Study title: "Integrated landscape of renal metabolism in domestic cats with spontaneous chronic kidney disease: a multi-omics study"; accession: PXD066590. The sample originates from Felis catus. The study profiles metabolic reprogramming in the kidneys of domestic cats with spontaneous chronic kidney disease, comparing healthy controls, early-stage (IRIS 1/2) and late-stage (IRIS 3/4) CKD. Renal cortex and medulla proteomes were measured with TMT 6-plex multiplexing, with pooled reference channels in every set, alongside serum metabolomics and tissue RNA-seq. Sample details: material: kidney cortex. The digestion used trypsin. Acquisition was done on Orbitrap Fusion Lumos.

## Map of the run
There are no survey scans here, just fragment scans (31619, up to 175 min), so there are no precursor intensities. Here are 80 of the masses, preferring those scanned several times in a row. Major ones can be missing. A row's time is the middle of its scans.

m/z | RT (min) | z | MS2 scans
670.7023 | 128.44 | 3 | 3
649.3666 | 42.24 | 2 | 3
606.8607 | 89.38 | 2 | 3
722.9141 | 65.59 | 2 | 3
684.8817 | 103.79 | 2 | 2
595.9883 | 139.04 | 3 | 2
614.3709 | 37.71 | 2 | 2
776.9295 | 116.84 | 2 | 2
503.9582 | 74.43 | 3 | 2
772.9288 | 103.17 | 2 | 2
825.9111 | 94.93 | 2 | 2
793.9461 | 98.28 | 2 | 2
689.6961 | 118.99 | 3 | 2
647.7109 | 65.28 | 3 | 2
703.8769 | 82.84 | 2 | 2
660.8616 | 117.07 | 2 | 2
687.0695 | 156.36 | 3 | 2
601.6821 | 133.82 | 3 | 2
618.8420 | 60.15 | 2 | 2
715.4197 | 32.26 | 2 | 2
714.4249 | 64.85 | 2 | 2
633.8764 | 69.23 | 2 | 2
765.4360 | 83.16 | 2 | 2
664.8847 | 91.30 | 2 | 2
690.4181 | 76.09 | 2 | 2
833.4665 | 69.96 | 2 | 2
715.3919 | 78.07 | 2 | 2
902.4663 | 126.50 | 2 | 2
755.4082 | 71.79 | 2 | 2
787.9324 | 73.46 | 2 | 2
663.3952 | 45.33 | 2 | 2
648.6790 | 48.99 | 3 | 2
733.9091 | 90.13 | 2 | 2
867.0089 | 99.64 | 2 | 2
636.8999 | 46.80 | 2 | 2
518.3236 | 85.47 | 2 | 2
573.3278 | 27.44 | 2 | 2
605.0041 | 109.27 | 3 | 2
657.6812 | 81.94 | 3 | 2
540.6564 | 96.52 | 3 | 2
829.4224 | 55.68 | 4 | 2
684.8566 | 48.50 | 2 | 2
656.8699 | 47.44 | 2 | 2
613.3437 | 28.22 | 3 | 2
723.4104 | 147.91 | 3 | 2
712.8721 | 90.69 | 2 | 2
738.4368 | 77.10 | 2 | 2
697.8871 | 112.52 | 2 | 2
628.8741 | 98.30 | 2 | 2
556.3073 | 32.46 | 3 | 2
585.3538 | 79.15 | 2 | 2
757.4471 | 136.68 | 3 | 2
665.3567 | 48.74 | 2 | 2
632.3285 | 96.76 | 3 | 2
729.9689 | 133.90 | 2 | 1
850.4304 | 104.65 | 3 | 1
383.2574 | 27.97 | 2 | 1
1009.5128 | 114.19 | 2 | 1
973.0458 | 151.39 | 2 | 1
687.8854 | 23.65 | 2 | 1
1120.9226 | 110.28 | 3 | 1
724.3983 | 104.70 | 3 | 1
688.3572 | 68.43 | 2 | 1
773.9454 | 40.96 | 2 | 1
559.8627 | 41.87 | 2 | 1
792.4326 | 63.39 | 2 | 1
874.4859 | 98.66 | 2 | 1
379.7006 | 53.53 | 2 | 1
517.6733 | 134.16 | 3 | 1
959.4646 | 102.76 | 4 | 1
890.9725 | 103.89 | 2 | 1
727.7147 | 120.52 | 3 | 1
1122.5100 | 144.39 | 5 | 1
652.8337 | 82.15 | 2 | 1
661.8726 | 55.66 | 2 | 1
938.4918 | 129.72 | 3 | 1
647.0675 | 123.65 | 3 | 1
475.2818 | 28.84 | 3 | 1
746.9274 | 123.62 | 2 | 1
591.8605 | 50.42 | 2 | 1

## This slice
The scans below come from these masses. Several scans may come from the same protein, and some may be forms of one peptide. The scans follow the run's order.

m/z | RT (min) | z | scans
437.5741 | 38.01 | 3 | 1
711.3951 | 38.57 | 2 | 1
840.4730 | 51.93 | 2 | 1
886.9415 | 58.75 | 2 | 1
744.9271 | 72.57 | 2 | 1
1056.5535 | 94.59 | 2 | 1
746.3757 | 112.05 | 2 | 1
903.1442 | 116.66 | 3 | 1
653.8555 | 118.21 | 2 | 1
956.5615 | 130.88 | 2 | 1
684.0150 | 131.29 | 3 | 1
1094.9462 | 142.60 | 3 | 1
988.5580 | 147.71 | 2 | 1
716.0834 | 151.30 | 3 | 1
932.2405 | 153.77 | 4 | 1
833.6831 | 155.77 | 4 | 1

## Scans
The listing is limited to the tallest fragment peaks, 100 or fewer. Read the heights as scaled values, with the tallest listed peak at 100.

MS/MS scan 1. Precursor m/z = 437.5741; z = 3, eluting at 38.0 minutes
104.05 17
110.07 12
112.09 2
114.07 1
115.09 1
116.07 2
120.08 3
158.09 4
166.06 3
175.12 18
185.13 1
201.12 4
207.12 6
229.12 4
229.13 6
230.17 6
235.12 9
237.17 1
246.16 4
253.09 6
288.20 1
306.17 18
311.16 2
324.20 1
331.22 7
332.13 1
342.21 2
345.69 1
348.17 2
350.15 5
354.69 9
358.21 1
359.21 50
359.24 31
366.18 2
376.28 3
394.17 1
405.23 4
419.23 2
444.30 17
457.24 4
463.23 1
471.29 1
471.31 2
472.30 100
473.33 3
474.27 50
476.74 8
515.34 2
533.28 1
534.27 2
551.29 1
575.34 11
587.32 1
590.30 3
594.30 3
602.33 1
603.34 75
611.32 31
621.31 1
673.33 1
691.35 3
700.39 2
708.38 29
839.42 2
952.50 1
Match: [TMT6plex]-ELMPHDLAR (almost certain)
Annotated peaks:
- immonium M, 104.05
- immonium H, 110.07
- immonium R-17, 112.09
- y(1)-17, 158.09
- y(1), 175.12
- int LA, 185.13
- int DL-28, 201.12
- int PH-28, 207.12
- int DL, 229.12
- y(2)-17, 229.13
- cleaved tag, 230.17
- int PH, 235.12
- y(2), 246.16
- int HD, 253.09
- y(5)^2, 306.17
- a(1), 331.22
- y(3)-17, 342.21
- y(6)-18^2, 345.69
- int PHD, 350.15
- y(6)^2, 354.69
- b(1), 359.21
- y(3), 359.24
- int HDL, 366.18
- b(5)^2, 419.23
- a(2), 444.30
- y(4)-17, 457.24
- int PHDL, 463.23
- b(2), 472.30
- y(4), 474.27
- b(6)^2, 476.74
- b(7)^2, 533.28
- int PHDLA, 534.27
- a(3), 575.34
- y(5)-17, 594.30
- b(3), 603.34
- y(5), 611.32
- y(6)-17, 691.35
- b(4), 700.39
- y(6), 708.38
- y(7), 839.42
- y(8), 952.50

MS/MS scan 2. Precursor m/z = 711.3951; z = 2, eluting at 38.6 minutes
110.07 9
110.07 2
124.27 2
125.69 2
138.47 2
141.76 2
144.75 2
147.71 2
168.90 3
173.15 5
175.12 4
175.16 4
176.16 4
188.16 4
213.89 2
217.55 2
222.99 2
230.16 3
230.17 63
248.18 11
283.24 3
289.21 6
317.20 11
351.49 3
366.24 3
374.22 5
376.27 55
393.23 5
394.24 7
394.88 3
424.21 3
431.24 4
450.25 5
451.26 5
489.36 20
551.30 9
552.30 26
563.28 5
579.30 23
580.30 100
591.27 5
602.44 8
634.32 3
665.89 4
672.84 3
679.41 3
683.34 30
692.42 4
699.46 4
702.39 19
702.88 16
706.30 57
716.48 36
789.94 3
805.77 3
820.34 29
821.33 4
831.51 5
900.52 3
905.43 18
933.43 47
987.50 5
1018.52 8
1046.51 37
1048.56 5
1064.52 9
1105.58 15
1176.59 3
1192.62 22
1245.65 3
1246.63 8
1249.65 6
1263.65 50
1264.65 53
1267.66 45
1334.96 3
Match: [TMT6plex]-SGGC[Carbamidomethyl]DNLIK[TMT6plex] (almost certain)
Annotated peaks:
- cleaved tag, 230.17
- a(1), 289.21
- b(1), 317.20
- b(2), 374.22
- y(1), 376.27
- b(3), 431.24
- y(2), 489.36
- a(4), 563.28
- b(4), 591.27
- y(3), 602.44
- y(4)-17, 699.46
- precursor-18^2, 702.39
- precursor-17^2, 702.88
- b(5), 706.30
- y(4), 716.48
- b(6), 820.34
- y(5), 831.51
- a(7), 905.43
- b(7), 933.43
- a(8), 1018.52
- b(8), 1046.51
- y(7), 1048.56
- y(8), 1105.58

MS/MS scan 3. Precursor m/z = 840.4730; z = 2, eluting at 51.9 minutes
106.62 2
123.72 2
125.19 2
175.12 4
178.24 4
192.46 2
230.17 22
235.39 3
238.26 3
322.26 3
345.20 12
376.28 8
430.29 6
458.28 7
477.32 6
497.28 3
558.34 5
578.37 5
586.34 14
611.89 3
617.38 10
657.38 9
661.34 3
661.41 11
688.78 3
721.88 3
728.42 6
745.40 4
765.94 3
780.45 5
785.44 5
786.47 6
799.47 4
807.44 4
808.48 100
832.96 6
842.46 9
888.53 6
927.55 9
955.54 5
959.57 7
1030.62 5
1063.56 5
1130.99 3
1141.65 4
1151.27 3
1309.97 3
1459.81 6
Match: [TMT6plex]-DIQAAGGIM[Oxidation]TTK[TMT6plex] (almost certain)
Annotated peaks:
- cleaved tag, 230.17
- b(1), 345.20
- y(1), 376.28
- a(2), 430.29
- b(2), 458.28
- y(2), 477.32
- a(3), 558.34
- y(3), 578.37
- b(3), 586.34
- b(4), 657.38
- y(4)-64, 661.41
- b(5), 728.42
- b(6), 785.44
- precursor-64^2, 808.48
- b(7), 842.46
- y(7)-64, 888.53
- a(8), 927.55
- b(8), 955.54
- y(8)-64, 959.57
- y(9)-64, 1030.62

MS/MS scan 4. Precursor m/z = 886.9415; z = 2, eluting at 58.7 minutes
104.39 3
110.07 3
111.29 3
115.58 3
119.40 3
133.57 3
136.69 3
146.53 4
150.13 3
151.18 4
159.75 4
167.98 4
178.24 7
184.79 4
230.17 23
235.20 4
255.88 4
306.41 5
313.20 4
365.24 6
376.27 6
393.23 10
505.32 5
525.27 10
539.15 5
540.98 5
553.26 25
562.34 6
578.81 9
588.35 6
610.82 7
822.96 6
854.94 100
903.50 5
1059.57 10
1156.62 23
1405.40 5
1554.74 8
Match: [TMT6plex]-YC[Carbamidomethyl]PPLC[Carbamidomethyl]TM[Oxidation]EK[TMT6plex] (highly likely)
Annotated peaks:
- cleaved tag, 230.17
- a(1), 365.24
- y(1), 376.27
- b(1), 393.23
- y(2), 505.32
- a(2), 525.27
- b(2), 553.26
- y(8)-64^2, 578.81
- y(3)-64, 588.35
- y(8)^2, 610.82
- precursor-64^2, 854.94
- y(7)-64, 1059.57
- y(8)-64, 1156.62

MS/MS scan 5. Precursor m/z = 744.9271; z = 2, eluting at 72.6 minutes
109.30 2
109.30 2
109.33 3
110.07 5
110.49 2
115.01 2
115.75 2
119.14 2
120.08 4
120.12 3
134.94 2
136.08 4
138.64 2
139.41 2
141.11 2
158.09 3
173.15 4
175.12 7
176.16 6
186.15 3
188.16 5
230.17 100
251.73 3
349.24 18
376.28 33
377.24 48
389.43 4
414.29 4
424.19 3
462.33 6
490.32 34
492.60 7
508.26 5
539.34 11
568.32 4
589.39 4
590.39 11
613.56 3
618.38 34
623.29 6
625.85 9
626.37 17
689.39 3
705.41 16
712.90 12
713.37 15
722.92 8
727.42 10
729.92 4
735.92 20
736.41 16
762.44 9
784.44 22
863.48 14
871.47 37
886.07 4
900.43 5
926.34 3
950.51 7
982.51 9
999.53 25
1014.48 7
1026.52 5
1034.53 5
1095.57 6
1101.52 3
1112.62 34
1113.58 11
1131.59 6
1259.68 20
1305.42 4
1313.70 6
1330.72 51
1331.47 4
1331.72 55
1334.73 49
Match: [TMT6plex]-FLQSGTSYK[TMT6plex] (almost certain)
Annotated peaks:
- immonium F, 120.08
- immonium Y, 136.08
- cleaved tag, 230.17
- a(1), 349.24
- y(1), 376.28
- b(1), 377.24
- a(2), 462.33
- b(2), 490.32
- y(2), 539.34
- a(3), 590.39
- b(3), 618.38
- y(3), 626.37
- b(4), 705.41
- y(4), 727.42
- precursor-18^2, 735.92
- precursor-17^2, 736.41
- b(5), 762.44
- y(5), 784.44
- b(6), 863.48
- y(6), 871.47
- b(7), 950.51
- y(7)-17, 982.51
- y(7), 999.53
- b(8)-18, 1095.57
- y(8), 1112.62
- b(8), 1113.58

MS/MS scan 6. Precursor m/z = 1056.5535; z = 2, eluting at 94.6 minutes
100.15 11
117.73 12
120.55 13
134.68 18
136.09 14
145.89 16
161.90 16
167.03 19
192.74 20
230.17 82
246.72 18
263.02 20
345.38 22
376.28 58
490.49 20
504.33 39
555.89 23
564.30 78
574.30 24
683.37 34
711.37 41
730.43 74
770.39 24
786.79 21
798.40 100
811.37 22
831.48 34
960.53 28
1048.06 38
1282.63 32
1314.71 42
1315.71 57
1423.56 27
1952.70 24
Match: [TMT6plex]-GYNFSPASVETPEQK[TMT6plex] (almost certain)
Annotated peaks:
- cleaved tag, 230.17
- y(1), 376.28
- y(2), 504.33
- b(3), 564.30
- a(4), 683.37
- b(4), 711.37
- y(4), 730.43
- b(5), 798.40
- y(5), 831.48
- y(6), 960.53
- y(10), 1314.71
- y(10) 13C, 1315.71

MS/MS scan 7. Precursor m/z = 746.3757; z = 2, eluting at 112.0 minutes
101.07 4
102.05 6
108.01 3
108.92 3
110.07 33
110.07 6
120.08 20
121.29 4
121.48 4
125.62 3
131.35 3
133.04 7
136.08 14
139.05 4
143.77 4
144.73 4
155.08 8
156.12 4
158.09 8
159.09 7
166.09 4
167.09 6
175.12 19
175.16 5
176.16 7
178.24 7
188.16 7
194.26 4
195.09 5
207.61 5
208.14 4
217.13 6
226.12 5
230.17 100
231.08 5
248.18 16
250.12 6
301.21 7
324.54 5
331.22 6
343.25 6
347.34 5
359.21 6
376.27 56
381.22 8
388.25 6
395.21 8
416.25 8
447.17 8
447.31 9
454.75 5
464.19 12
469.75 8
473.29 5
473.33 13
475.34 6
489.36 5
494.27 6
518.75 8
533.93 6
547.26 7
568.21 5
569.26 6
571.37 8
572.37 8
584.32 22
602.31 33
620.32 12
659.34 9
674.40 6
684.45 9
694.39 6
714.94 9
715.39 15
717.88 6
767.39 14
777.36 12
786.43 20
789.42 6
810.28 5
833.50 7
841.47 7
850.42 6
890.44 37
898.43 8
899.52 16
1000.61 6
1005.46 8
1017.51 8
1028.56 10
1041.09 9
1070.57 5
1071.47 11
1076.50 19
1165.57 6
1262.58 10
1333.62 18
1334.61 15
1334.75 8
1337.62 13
Match: [TMT6plex]-WADIALEC[Carbamidomethyl]ER (almost certain)
Annotated peaks:
- immonium E, 102.05
- immonium C(cam), 133.04
- y(1)-17, 158.09
- immonium W, 159.09
- y(1), 175.12
- cleaved tag, 230.17
- a(1), 388.25
- b(1), 416.25
- y(3)-17, 447.17
- y(3), 464.19
- b(3), 602.31
- b(4), 715.39
- y(6), 777.36
- b(5), 786.43
- y(7), 890.44
- b(6), 899.52
- y(8), 1005.46
- b(7), 1028.56
- y(9), 1076.50

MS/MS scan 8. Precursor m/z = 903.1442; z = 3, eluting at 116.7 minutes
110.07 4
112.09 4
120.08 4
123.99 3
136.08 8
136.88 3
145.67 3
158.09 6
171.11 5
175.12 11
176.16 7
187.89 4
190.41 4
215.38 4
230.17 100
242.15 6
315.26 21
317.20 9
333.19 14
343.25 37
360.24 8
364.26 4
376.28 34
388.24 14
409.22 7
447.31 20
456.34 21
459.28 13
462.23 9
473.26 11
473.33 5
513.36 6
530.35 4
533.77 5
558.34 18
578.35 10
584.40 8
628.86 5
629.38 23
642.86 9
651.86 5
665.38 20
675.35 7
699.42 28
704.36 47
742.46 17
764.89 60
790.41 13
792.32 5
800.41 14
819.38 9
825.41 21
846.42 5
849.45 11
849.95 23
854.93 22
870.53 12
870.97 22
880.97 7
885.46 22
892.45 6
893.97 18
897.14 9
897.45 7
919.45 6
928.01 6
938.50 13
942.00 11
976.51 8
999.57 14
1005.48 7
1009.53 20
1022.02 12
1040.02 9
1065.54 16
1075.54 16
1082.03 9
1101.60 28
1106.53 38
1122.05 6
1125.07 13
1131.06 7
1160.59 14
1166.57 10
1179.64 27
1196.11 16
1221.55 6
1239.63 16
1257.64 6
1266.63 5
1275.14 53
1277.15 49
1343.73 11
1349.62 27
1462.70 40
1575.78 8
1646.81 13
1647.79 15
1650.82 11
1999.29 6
Match: [TMT6plex]-SAAVALQEEREDAVALC[Carbamidomethyl]SMAK[TMT6plex] (almost certain)
Annotated peaks:
- immonium R-17, 112.09
- int AV, 171.11
- cleaved tag, 230.17
- int LQ, 242.15
- b(1), 317.20
- a(2), 360.24
- y(1), 376.28
- b(2), 388.24
- y(2), 447.31
- b(3), 459.28
- a(4), 530.35
- b(4), 558.34
- y(3), 578.35
- b(5), 629.38
- b(10)^2, 642.86
- y(4), 665.38
- b(6), 742.46
- b(12)^2, 764.89
- y(12)^2, 790.41
- b(13)^2, 800.41
- y(5), 825.41
- y(13)-17^2, 846.42
- b(14)^2, 849.95
- y(13)^2, 854.93
- b(7), 870.53
- b(15)^2, 885.46
- precursor-18^3, 897.14
- y(14)^2, 919.45
- y(6), 938.50
- b(16)^2, 942.00
- b(8), 999.57
- y(7), 1009.53
- b(17)^2, 1022.02
- y(16)^2, 1040.02
- b(18)^2, 1065.54
- y(17)^2, 1075.54
- b(19)-18^2, 1122.05
- y(18)^2, 1125.07
- b(19)^2, 1131.06
- y(19)^2, 1160.59
- b(20)^2, 1166.57
- y(9), 1179.64
- y(20)^2, 1196.11
Apparently also in the isolation window: [TMT6plex]-ILGADTSVDLEETGR [z=2] - y(1) 175.12, y(3) 333.19, b(2) 456.34, y(4) 462.23, b(3) 513.36, b(4) 584.40, b(5) 699.42, y(6) 704.36, y(7) 819.38, y(9) 1005.48, b(9) 1101.60, y(10) 1106.53, y(11) 1221.55, b(11) 1343.73, y(13) 1349.62, y(14) 1462.70

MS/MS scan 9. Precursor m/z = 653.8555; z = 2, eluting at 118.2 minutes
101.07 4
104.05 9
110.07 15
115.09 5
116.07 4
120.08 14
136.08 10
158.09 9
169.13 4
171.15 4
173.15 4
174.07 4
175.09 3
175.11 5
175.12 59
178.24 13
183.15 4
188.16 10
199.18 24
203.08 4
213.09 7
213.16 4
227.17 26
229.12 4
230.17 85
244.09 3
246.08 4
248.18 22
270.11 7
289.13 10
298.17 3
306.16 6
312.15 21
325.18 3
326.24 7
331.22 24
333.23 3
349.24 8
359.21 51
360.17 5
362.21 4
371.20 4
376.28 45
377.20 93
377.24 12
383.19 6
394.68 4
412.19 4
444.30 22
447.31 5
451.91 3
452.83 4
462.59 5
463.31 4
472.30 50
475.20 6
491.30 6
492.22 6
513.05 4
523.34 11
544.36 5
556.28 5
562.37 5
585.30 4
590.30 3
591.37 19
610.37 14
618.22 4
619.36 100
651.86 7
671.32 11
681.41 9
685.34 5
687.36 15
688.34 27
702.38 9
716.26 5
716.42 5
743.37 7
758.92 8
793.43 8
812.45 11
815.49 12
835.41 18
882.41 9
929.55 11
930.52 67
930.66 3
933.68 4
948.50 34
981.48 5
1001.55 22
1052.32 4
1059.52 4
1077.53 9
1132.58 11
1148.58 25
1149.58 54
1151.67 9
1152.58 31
Match: [TMT6plex]-ELFPVDAMR (almost certain)
Annotated peaks:
- immonium M, 104.05
- immonium F, 120.08
- y(1)-17, 158.09
- int AM-28, 175.09
- y(1), 175.12
- int AM, 203.08
- cleaved tag, 230.17
- y(2)-17, 289.13
- y(2), 306.16
- int PVD, 312.15
- a(1), 331.22
- b(1), 359.21
- y(3)-17, 360.17
- y(3), 377.20
- int PVDA, 383.19
- a(2), 444.30
- b(2), 472.30
- y(4)-17, 475.20
- y(4), 492.22
- a(3), 591.37
- b(3), 619.36
- y(6)-17, 671.32
- y(6), 688.34
- b(4), 716.42
- b(5), 815.49
- y(7), 835.41
- b(6), 930.52
- y(8), 948.50
- b(7), 1001.55

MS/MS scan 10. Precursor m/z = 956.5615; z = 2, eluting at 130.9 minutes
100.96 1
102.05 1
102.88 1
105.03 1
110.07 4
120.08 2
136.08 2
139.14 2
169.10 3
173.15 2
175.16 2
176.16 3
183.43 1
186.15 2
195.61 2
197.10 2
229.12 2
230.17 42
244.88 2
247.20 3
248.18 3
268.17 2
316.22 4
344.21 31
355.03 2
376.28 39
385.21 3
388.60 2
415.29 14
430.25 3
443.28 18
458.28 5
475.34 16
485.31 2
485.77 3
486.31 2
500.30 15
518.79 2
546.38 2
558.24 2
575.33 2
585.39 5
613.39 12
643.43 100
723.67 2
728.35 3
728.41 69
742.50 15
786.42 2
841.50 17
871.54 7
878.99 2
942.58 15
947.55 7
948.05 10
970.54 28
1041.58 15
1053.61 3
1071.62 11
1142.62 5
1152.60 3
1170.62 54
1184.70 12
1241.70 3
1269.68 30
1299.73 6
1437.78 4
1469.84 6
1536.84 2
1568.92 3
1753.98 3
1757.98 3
Match: [TMT6plex]-NVGLDIEAEVPAVK[TMT6plex] (almost certain)
Annotated peaks:
- immonium E, 102.05
- int PA, 169.10
- int LD, 229.12
- cleaved tag, 230.17
- int VPA, 268.17
- a(1), 316.22
- b(1), 344.21
- y(1), 376.28
- int VGLD, 385.21
- a(2), 415.29
- b(2), 443.28
- y(2), 475.34
- b(3), 500.30
- y(3), 546.38
- a(4), 585.39
- b(4), 613.39
- y(4), 643.43
- b(5), 728.41
- y(5), 742.50
- b(6), 841.50
- y(6), 871.54
- y(7), 942.58
- precursor-18^2, 947.55
- precursor-17^2, 948.05
- b(7), 970.54
- b(8), 1041.58
- y(8)-18, 1053.61
- y(8), 1071.62
- a(9), 1142.62
- b(9)-18, 1152.60
- b(9), 1170.62
- y(9), 1184.70
- a(10), 1241.70
- b(10), 1269.68
- y(10), 1299.73
- b(12), 1437.78
- y(12), 1469.84
- b(13), 1536.84
- y(13), 1568.92

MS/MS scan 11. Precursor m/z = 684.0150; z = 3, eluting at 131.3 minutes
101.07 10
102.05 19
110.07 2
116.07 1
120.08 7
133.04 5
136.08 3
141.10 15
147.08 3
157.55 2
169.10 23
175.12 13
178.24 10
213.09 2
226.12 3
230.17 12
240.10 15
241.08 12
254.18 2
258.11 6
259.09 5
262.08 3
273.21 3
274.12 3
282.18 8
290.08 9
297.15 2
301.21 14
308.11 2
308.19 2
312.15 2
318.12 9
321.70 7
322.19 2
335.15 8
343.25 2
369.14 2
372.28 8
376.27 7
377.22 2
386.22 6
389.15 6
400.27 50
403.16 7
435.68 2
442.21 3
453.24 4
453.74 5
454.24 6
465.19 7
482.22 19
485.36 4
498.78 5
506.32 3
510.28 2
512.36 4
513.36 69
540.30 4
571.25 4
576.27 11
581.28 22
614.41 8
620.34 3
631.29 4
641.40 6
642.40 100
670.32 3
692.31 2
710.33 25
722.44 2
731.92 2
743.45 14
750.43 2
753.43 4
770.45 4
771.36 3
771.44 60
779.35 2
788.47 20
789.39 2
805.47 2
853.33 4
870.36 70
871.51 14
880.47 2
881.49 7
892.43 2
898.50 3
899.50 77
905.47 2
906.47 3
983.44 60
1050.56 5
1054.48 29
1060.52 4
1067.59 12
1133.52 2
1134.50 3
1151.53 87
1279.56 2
Match: [TMT6plex]-AVIEEQPALC[Carbamidomethyl]EVFC[Carbamidomethyl]R (almost certain)
Annotated peaks:
- immonium Q, 101.07
- immonium E, 102.05
- immonium F, 120.08
- immonium C(cam), 133.04
- int PA-28, 141.10
- int PA, 169.10
- y(1), 175.12
- int QP, 226.12
- cleaved tag, 230.17
- int EQ-18, 240.10
- int EE-18, 241.08
- int EQ, 258.11
- int EE, 259.09
- int C[Carbamidomethyl]E-28, 262.08
- a(1), 273.21
- int LC[Carbamidomethyl], 274.12
- int PAL, 282.18
- int C[Carbamidomethyl]E, 290.08
- int QPA, 297.15
- b(1), 301.21
- int FC[Carbamidomethyl], 308.11
- y(2)-17, 318.12
- y(2), 335.15
- a(2), 372.28
- int C[Carbamidomethyl]EV, 389.15
- b(2), 400.27
- int LC[Carbamidomethyl]E, 403.16
- y(6)^2, 435.68
- int PALC[Carbamidomethyl], 442.21
- y(3)-17, 465.19
- y(3), 482.22
- a(3), 485.36
- b(3), 513.36
- int PALC[Carbamidomethyl]E, 571.25
- y(9)^2, 576.27
- y(4), 581.28
- a(4), 614.41
- y(10)-18^2, 631.29
- b(4), 642.40
- int PALC[Carbamidomethyl]EV, 670.32
- y(5)-18, 692.31
- y(5), 710.33
- a(5), 743.45
- b(5)-18, 753.43
- b(5), 771.44
- y(6)-17, 853.33
- y(6), 870.36
- a(6), 871.51
- b(6)-18, 881.49
- b(6), 899.50
- y(7), 983.44
- b(8)-17, 1050.56
- y(8), 1054.48
- b(8), 1067.59
- y(9)-18, 1133.52
- y(9)-17, 1134.50
- y(9), 1151.53

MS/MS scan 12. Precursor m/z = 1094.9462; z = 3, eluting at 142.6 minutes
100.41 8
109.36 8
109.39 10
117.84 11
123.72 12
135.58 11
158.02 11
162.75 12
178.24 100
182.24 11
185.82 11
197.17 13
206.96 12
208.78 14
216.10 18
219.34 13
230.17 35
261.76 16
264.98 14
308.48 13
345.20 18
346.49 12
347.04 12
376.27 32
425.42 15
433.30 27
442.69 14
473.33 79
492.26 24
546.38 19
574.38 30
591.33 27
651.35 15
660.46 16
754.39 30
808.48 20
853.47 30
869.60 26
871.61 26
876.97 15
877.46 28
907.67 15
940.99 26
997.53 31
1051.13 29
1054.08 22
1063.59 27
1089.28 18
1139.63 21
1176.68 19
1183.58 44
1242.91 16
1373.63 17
Match: [TMT6plex]-DFVYVSQDPK[TMT6plex]DQLLLGPTYATPK[TMT6plex] (almost certain)
Annotated peaks:
- int SQ, 216.10
- cleaved tag, 230.17
- b(1), 345.20
- y(1), 376.27
- y(2), 473.33
- b(2), 492.26
- y(3), 574.38
- b(3), 591.33
- b(4), 754.39
- y(5), 808.48
- b(5), 853.47
- b(11)^2, 876.97
- b(11)^2 13C, 877.46
- b(12)^2, 940.99
- b(13)^2, 997.53
- b(14)^2, 1054.08
- y(8), 1063.59
- precursor-17^3, 1089.28
- y(9), 1176.68
- b(8), 1183.58

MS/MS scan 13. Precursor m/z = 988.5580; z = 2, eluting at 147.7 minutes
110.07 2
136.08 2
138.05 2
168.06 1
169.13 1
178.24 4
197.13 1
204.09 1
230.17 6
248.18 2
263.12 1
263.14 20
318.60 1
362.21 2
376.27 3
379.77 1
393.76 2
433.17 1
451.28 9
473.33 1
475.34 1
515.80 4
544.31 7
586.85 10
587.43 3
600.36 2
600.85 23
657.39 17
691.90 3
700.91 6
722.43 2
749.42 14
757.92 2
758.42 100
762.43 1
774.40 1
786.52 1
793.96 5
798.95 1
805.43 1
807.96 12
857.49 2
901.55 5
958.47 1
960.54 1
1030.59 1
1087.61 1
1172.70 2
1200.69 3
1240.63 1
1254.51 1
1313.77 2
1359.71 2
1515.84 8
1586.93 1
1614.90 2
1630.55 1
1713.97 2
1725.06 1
Match: [TMT6plex]-K[TMT6plex]AQDEGLLSDVVPF (almost certain)
Annotated peaks:
- int VP-28, 169.13
- int VP, 197.13
- cleaved tag, 230.17
- y(2), 263.14
- y(3), 362.21
- b(1), 587.43
- b(7)^2, 600.85
- b(8)^2, 657.39
- b(9)-18^2, 691.90
- b(9)^2, 700.91
- b(10)-18^2, 749.42
- b(10)^2, 758.42
- b(3), 786.52
- b(11)-18^2, 798.95
- b(11)^2, 807.96
- b(12)^2, 857.49
- b(4), 901.55
- b(5), 1030.59
- b(6), 1087.61
- a(7), 1172.70
- b(7), 1200.69
- b(8), 1313.77
- b(10), 1515.84
- b(11), 1614.90
- b(12), 1713.97

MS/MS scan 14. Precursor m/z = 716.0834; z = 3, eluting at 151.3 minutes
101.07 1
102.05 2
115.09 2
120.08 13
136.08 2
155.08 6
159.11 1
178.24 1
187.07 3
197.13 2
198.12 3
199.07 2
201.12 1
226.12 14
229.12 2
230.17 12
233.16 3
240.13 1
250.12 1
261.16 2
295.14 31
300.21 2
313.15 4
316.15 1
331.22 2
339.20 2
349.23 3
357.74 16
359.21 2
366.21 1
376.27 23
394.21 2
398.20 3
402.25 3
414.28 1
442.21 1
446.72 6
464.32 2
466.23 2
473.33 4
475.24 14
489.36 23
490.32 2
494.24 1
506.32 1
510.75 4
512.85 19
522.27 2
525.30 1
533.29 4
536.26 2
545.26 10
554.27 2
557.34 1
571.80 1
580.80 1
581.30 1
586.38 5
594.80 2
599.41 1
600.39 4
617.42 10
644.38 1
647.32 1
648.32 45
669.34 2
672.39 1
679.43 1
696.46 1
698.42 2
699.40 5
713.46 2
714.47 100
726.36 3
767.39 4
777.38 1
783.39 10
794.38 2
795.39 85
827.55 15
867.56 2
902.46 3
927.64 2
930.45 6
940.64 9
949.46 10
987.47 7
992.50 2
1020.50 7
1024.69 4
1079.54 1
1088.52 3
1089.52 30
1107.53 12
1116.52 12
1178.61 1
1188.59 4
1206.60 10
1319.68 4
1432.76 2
Match: [TMT6plex]-TAMDFPGASVILPQLK[TMT6plex] (almost certain)
Annotated peaks:
- immonium Q, 101.07
- immonium F, 120.08
- int PG, 155.08
- int PQ-28, 198.12
- int PQ, 226.12
- cleaved tag, 230.17
- int PGAS, 313.15
- b(1), 331.22
- int LPQ, 339.20
- y(4)-17^2, 349.23
- y(4)^2, 357.74
- y(1), 376.27
- b(2), 402.25
- y(5)^2, 414.28
- y(2), 489.36
- int PGASVI, 525.30
- b(3), 533.29
- y(3)-18, 599.41
- y(3)-17, 600.39
- y(3), 617.42
- b(4), 648.32
- y(4)-18, 696.46
- y(4), 714.47
- a(5), 767.39
- b(5)-18, 777.38
- b(5), 795.39
- y(5), 827.55
- y(6), 940.64
- b(7), 949.46
- a(8), 992.50
- b(8), 1020.50
- a(9), 1079.54
- b(9)-18, 1089.52
- b(9), 1107.53
- a(10), 1178.61
- b(10)-18, 1188.59
- b(10), 1206.60
- b(11), 1319.68
- b(12), 1432.76

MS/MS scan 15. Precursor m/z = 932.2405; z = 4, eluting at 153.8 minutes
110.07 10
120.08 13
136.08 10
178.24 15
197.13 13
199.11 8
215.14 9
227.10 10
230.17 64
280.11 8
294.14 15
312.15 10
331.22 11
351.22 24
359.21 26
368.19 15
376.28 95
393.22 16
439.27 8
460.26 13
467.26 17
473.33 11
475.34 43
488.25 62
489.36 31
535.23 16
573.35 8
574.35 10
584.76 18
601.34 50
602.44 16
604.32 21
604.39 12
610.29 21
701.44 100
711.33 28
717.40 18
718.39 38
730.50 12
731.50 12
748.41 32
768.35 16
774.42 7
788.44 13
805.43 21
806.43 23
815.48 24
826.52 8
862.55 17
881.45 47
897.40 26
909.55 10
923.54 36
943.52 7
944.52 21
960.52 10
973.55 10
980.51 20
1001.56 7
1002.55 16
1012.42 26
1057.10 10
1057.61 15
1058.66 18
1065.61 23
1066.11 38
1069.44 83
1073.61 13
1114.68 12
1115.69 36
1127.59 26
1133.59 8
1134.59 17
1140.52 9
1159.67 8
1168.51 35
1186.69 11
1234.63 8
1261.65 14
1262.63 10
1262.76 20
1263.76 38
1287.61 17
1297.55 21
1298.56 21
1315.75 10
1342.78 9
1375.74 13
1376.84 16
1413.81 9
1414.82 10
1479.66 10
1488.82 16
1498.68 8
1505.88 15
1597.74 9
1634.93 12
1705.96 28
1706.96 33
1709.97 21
Match: [TMT6plex]-C[Carbamidomethyl]GYTGEDGVEISVPAAGAVHLATALLENPEVK[TMT6plex] (almost certain)
Annotated peaks:
- immonium H, 110.07
- immonium Y, 136.08
- cleaved tag, 230.17
- y(4)^2, 351.22
- int PAAGA, 368.19
- y(1), 376.28
- int PAAGAV, 467.26
- y(2), 475.34
- y(3), 604.39
- b(3), 610.29
- y(4), 701.44
- b(4), 711.33
- b(5), 768.35
- y(5), 815.48
- b(6), 897.40
- y(6), 944.52
- b(7), 1012.42
- y(19)-17^2, 1057.10
- y(7), 1057.61
- y(19)^2, 1065.61
- y(19)^2 13C, 1066.11
- b(8), 1069.44
- a(9), 1140.52
- b(9), 1168.51
- b(10), 1297.55
- b(10) 13C, 1298.56
- y(10), 1342.78
- y(11), 1413.81
- y(11) 13C, 1414.82
- b(12)-18, 1479.66

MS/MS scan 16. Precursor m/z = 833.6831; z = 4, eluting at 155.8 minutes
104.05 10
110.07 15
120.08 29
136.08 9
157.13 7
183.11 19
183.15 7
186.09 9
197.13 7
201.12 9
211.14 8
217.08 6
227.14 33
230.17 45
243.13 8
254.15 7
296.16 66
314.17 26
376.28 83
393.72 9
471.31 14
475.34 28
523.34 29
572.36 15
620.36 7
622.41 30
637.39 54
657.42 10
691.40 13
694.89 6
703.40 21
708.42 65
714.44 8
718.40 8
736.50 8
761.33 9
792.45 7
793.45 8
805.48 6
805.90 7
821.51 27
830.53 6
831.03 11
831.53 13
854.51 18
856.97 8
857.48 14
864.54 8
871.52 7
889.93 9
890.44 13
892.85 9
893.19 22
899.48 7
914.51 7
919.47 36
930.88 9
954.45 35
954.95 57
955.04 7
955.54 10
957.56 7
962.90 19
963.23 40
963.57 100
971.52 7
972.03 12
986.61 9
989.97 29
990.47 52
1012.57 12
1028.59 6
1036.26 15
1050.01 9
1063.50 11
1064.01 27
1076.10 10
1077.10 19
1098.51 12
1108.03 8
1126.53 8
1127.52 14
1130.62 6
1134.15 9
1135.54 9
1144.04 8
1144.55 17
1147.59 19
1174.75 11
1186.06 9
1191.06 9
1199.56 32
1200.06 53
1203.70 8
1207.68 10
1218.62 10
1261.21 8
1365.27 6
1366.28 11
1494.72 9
Match: [TMT6plex]-AGLTMTDIDAFEFHEAFSGQILANFK[TMT6plex] (almost certain)
Annotated peaks:
- immonium M, 104.05
- immonium H, 110.07
- immonium F, 120.08
- cleaved tag, 230.17
- y(1), 376.28
- b(3), 471.31
- y(2), 523.34
- b(4), 572.36
- y(3)-17, 620.36
- y(3), 637.39
- y(4)-17, 691.40
- b(5), 703.40
- y(4), 708.42
- y(5), 821.51
- b(14)^2, 889.93
- b(14)^2 13C, 890.44
- b(7), 919.47
- b(15)^2, 954.45
- b(15)^2 13C, 954.95
- b(16)^2, 989.97
- b(16)^2 13C, 990.47
- b(17)^2, 1063.50
- b(17)^2 13C, 1064.01
- b(19)-18^2, 1126.53
- b(19)^2, 1135.54
- b(9), 1147.59
- b(20)-17^2, 1191.06
- b(20)^2, 1199.56
- b(20)^2 13C, 1200.06
- b(10), 1218.62
- b(12), 1494.72

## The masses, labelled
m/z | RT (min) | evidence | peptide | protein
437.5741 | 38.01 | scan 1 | [TMT6plex]-ELMPHDLAR | HADHB
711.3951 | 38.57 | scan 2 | [TMT6plex]-SGGC[Carbamidomethyl]DNLIK[TMT6plex] | SEC13
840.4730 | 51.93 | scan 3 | [TMT6plex]-DIQAAGGIM[Oxidation]TTK[TMT6plex] | GGT1
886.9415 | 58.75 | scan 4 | [TMT6plex]-YC[Carbamidomethyl]PPLC[Carbamidomethyl]TM[Oxidation]EK[TMT6plex] | ACAD8
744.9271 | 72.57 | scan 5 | [TMT6plex]-FLQSGTSYK[TMT6plex] | HADHB
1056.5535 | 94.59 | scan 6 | [TMT6plex]-GYNFSPASVETPEQK[TMT6plex] | GGT1
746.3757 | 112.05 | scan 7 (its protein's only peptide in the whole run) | [TMT6plex]-WADIALEC[Carbamidomethyl]ER | AMY2B (rests on one peptide)
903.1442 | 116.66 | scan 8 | [TMT6plex]-SAAVALQEEREDAVALC[Carbamidomethyl]SMAK[TMT6plex] | ACAD8
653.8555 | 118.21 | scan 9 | [TMT6plex]-ELFPVDAMR | ACAD8
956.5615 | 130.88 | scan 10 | [TMT6plex]-NVGLDIEAEVPAVK[TMT6plex] | CCT8
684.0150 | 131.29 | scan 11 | [TMT6plex]-AVIEEQPALC[Carbamidomethyl]EVFC[Carbamidomethyl]R | GGT1
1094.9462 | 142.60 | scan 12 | [TMT6plex]-DFVYVSQDPK[TMT6plex]DQLLLGPTYATPK[TMT6plex] | HADHB
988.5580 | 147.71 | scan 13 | [TMT6plex]-K[TMT6plex]AQDEGLLSDVVPF | HADHB
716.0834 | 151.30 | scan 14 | [TMT6plex]-TAMDFPGASVILPQLK[TMT6plex] | AMT
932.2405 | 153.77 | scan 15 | [TMT6plex]-C[Carbamidomethyl]GYTGEDGVEISVPAAGAVHLATALLENPEVK[TMT6plex] | AMT
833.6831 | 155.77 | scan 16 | [TMT6plex]-AGLTMTDIDAFEFHEAFSGQILANFK[TMT6plex] | HADHB

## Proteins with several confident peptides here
- Scans 1, 5, 12, 13 and 16: 5 peptides of Trifunctional enzyme subunit beta, mitochondrial (HADHB, A0ABI7XL76). These scans cover residues 99-116, 289-302, 374-396 and 401-426 of its 509 residues.
- Scans 3, 6 and 11: 3 peptides of Glutathione hydrolase (GGT1, A0ABI7Z0N0). These scans cover residues 182-196, 239-250 and 294-308 of its 568 residues.
- Scans 4, 8 and 9: 3 peptides of Acyl-CoA dehydrogenase family member 8 (ACAD8, A0ABI7XAX1). These scans cover residues 71-79, 145-154 and 335-355 of its 415 residues.
- Scans 14 and 15: 2 peptides of Aminomethyltransferase (AMT, A0ABI7ZV58). These scans cover residues 223-254 and 298-313 of its 403 residues.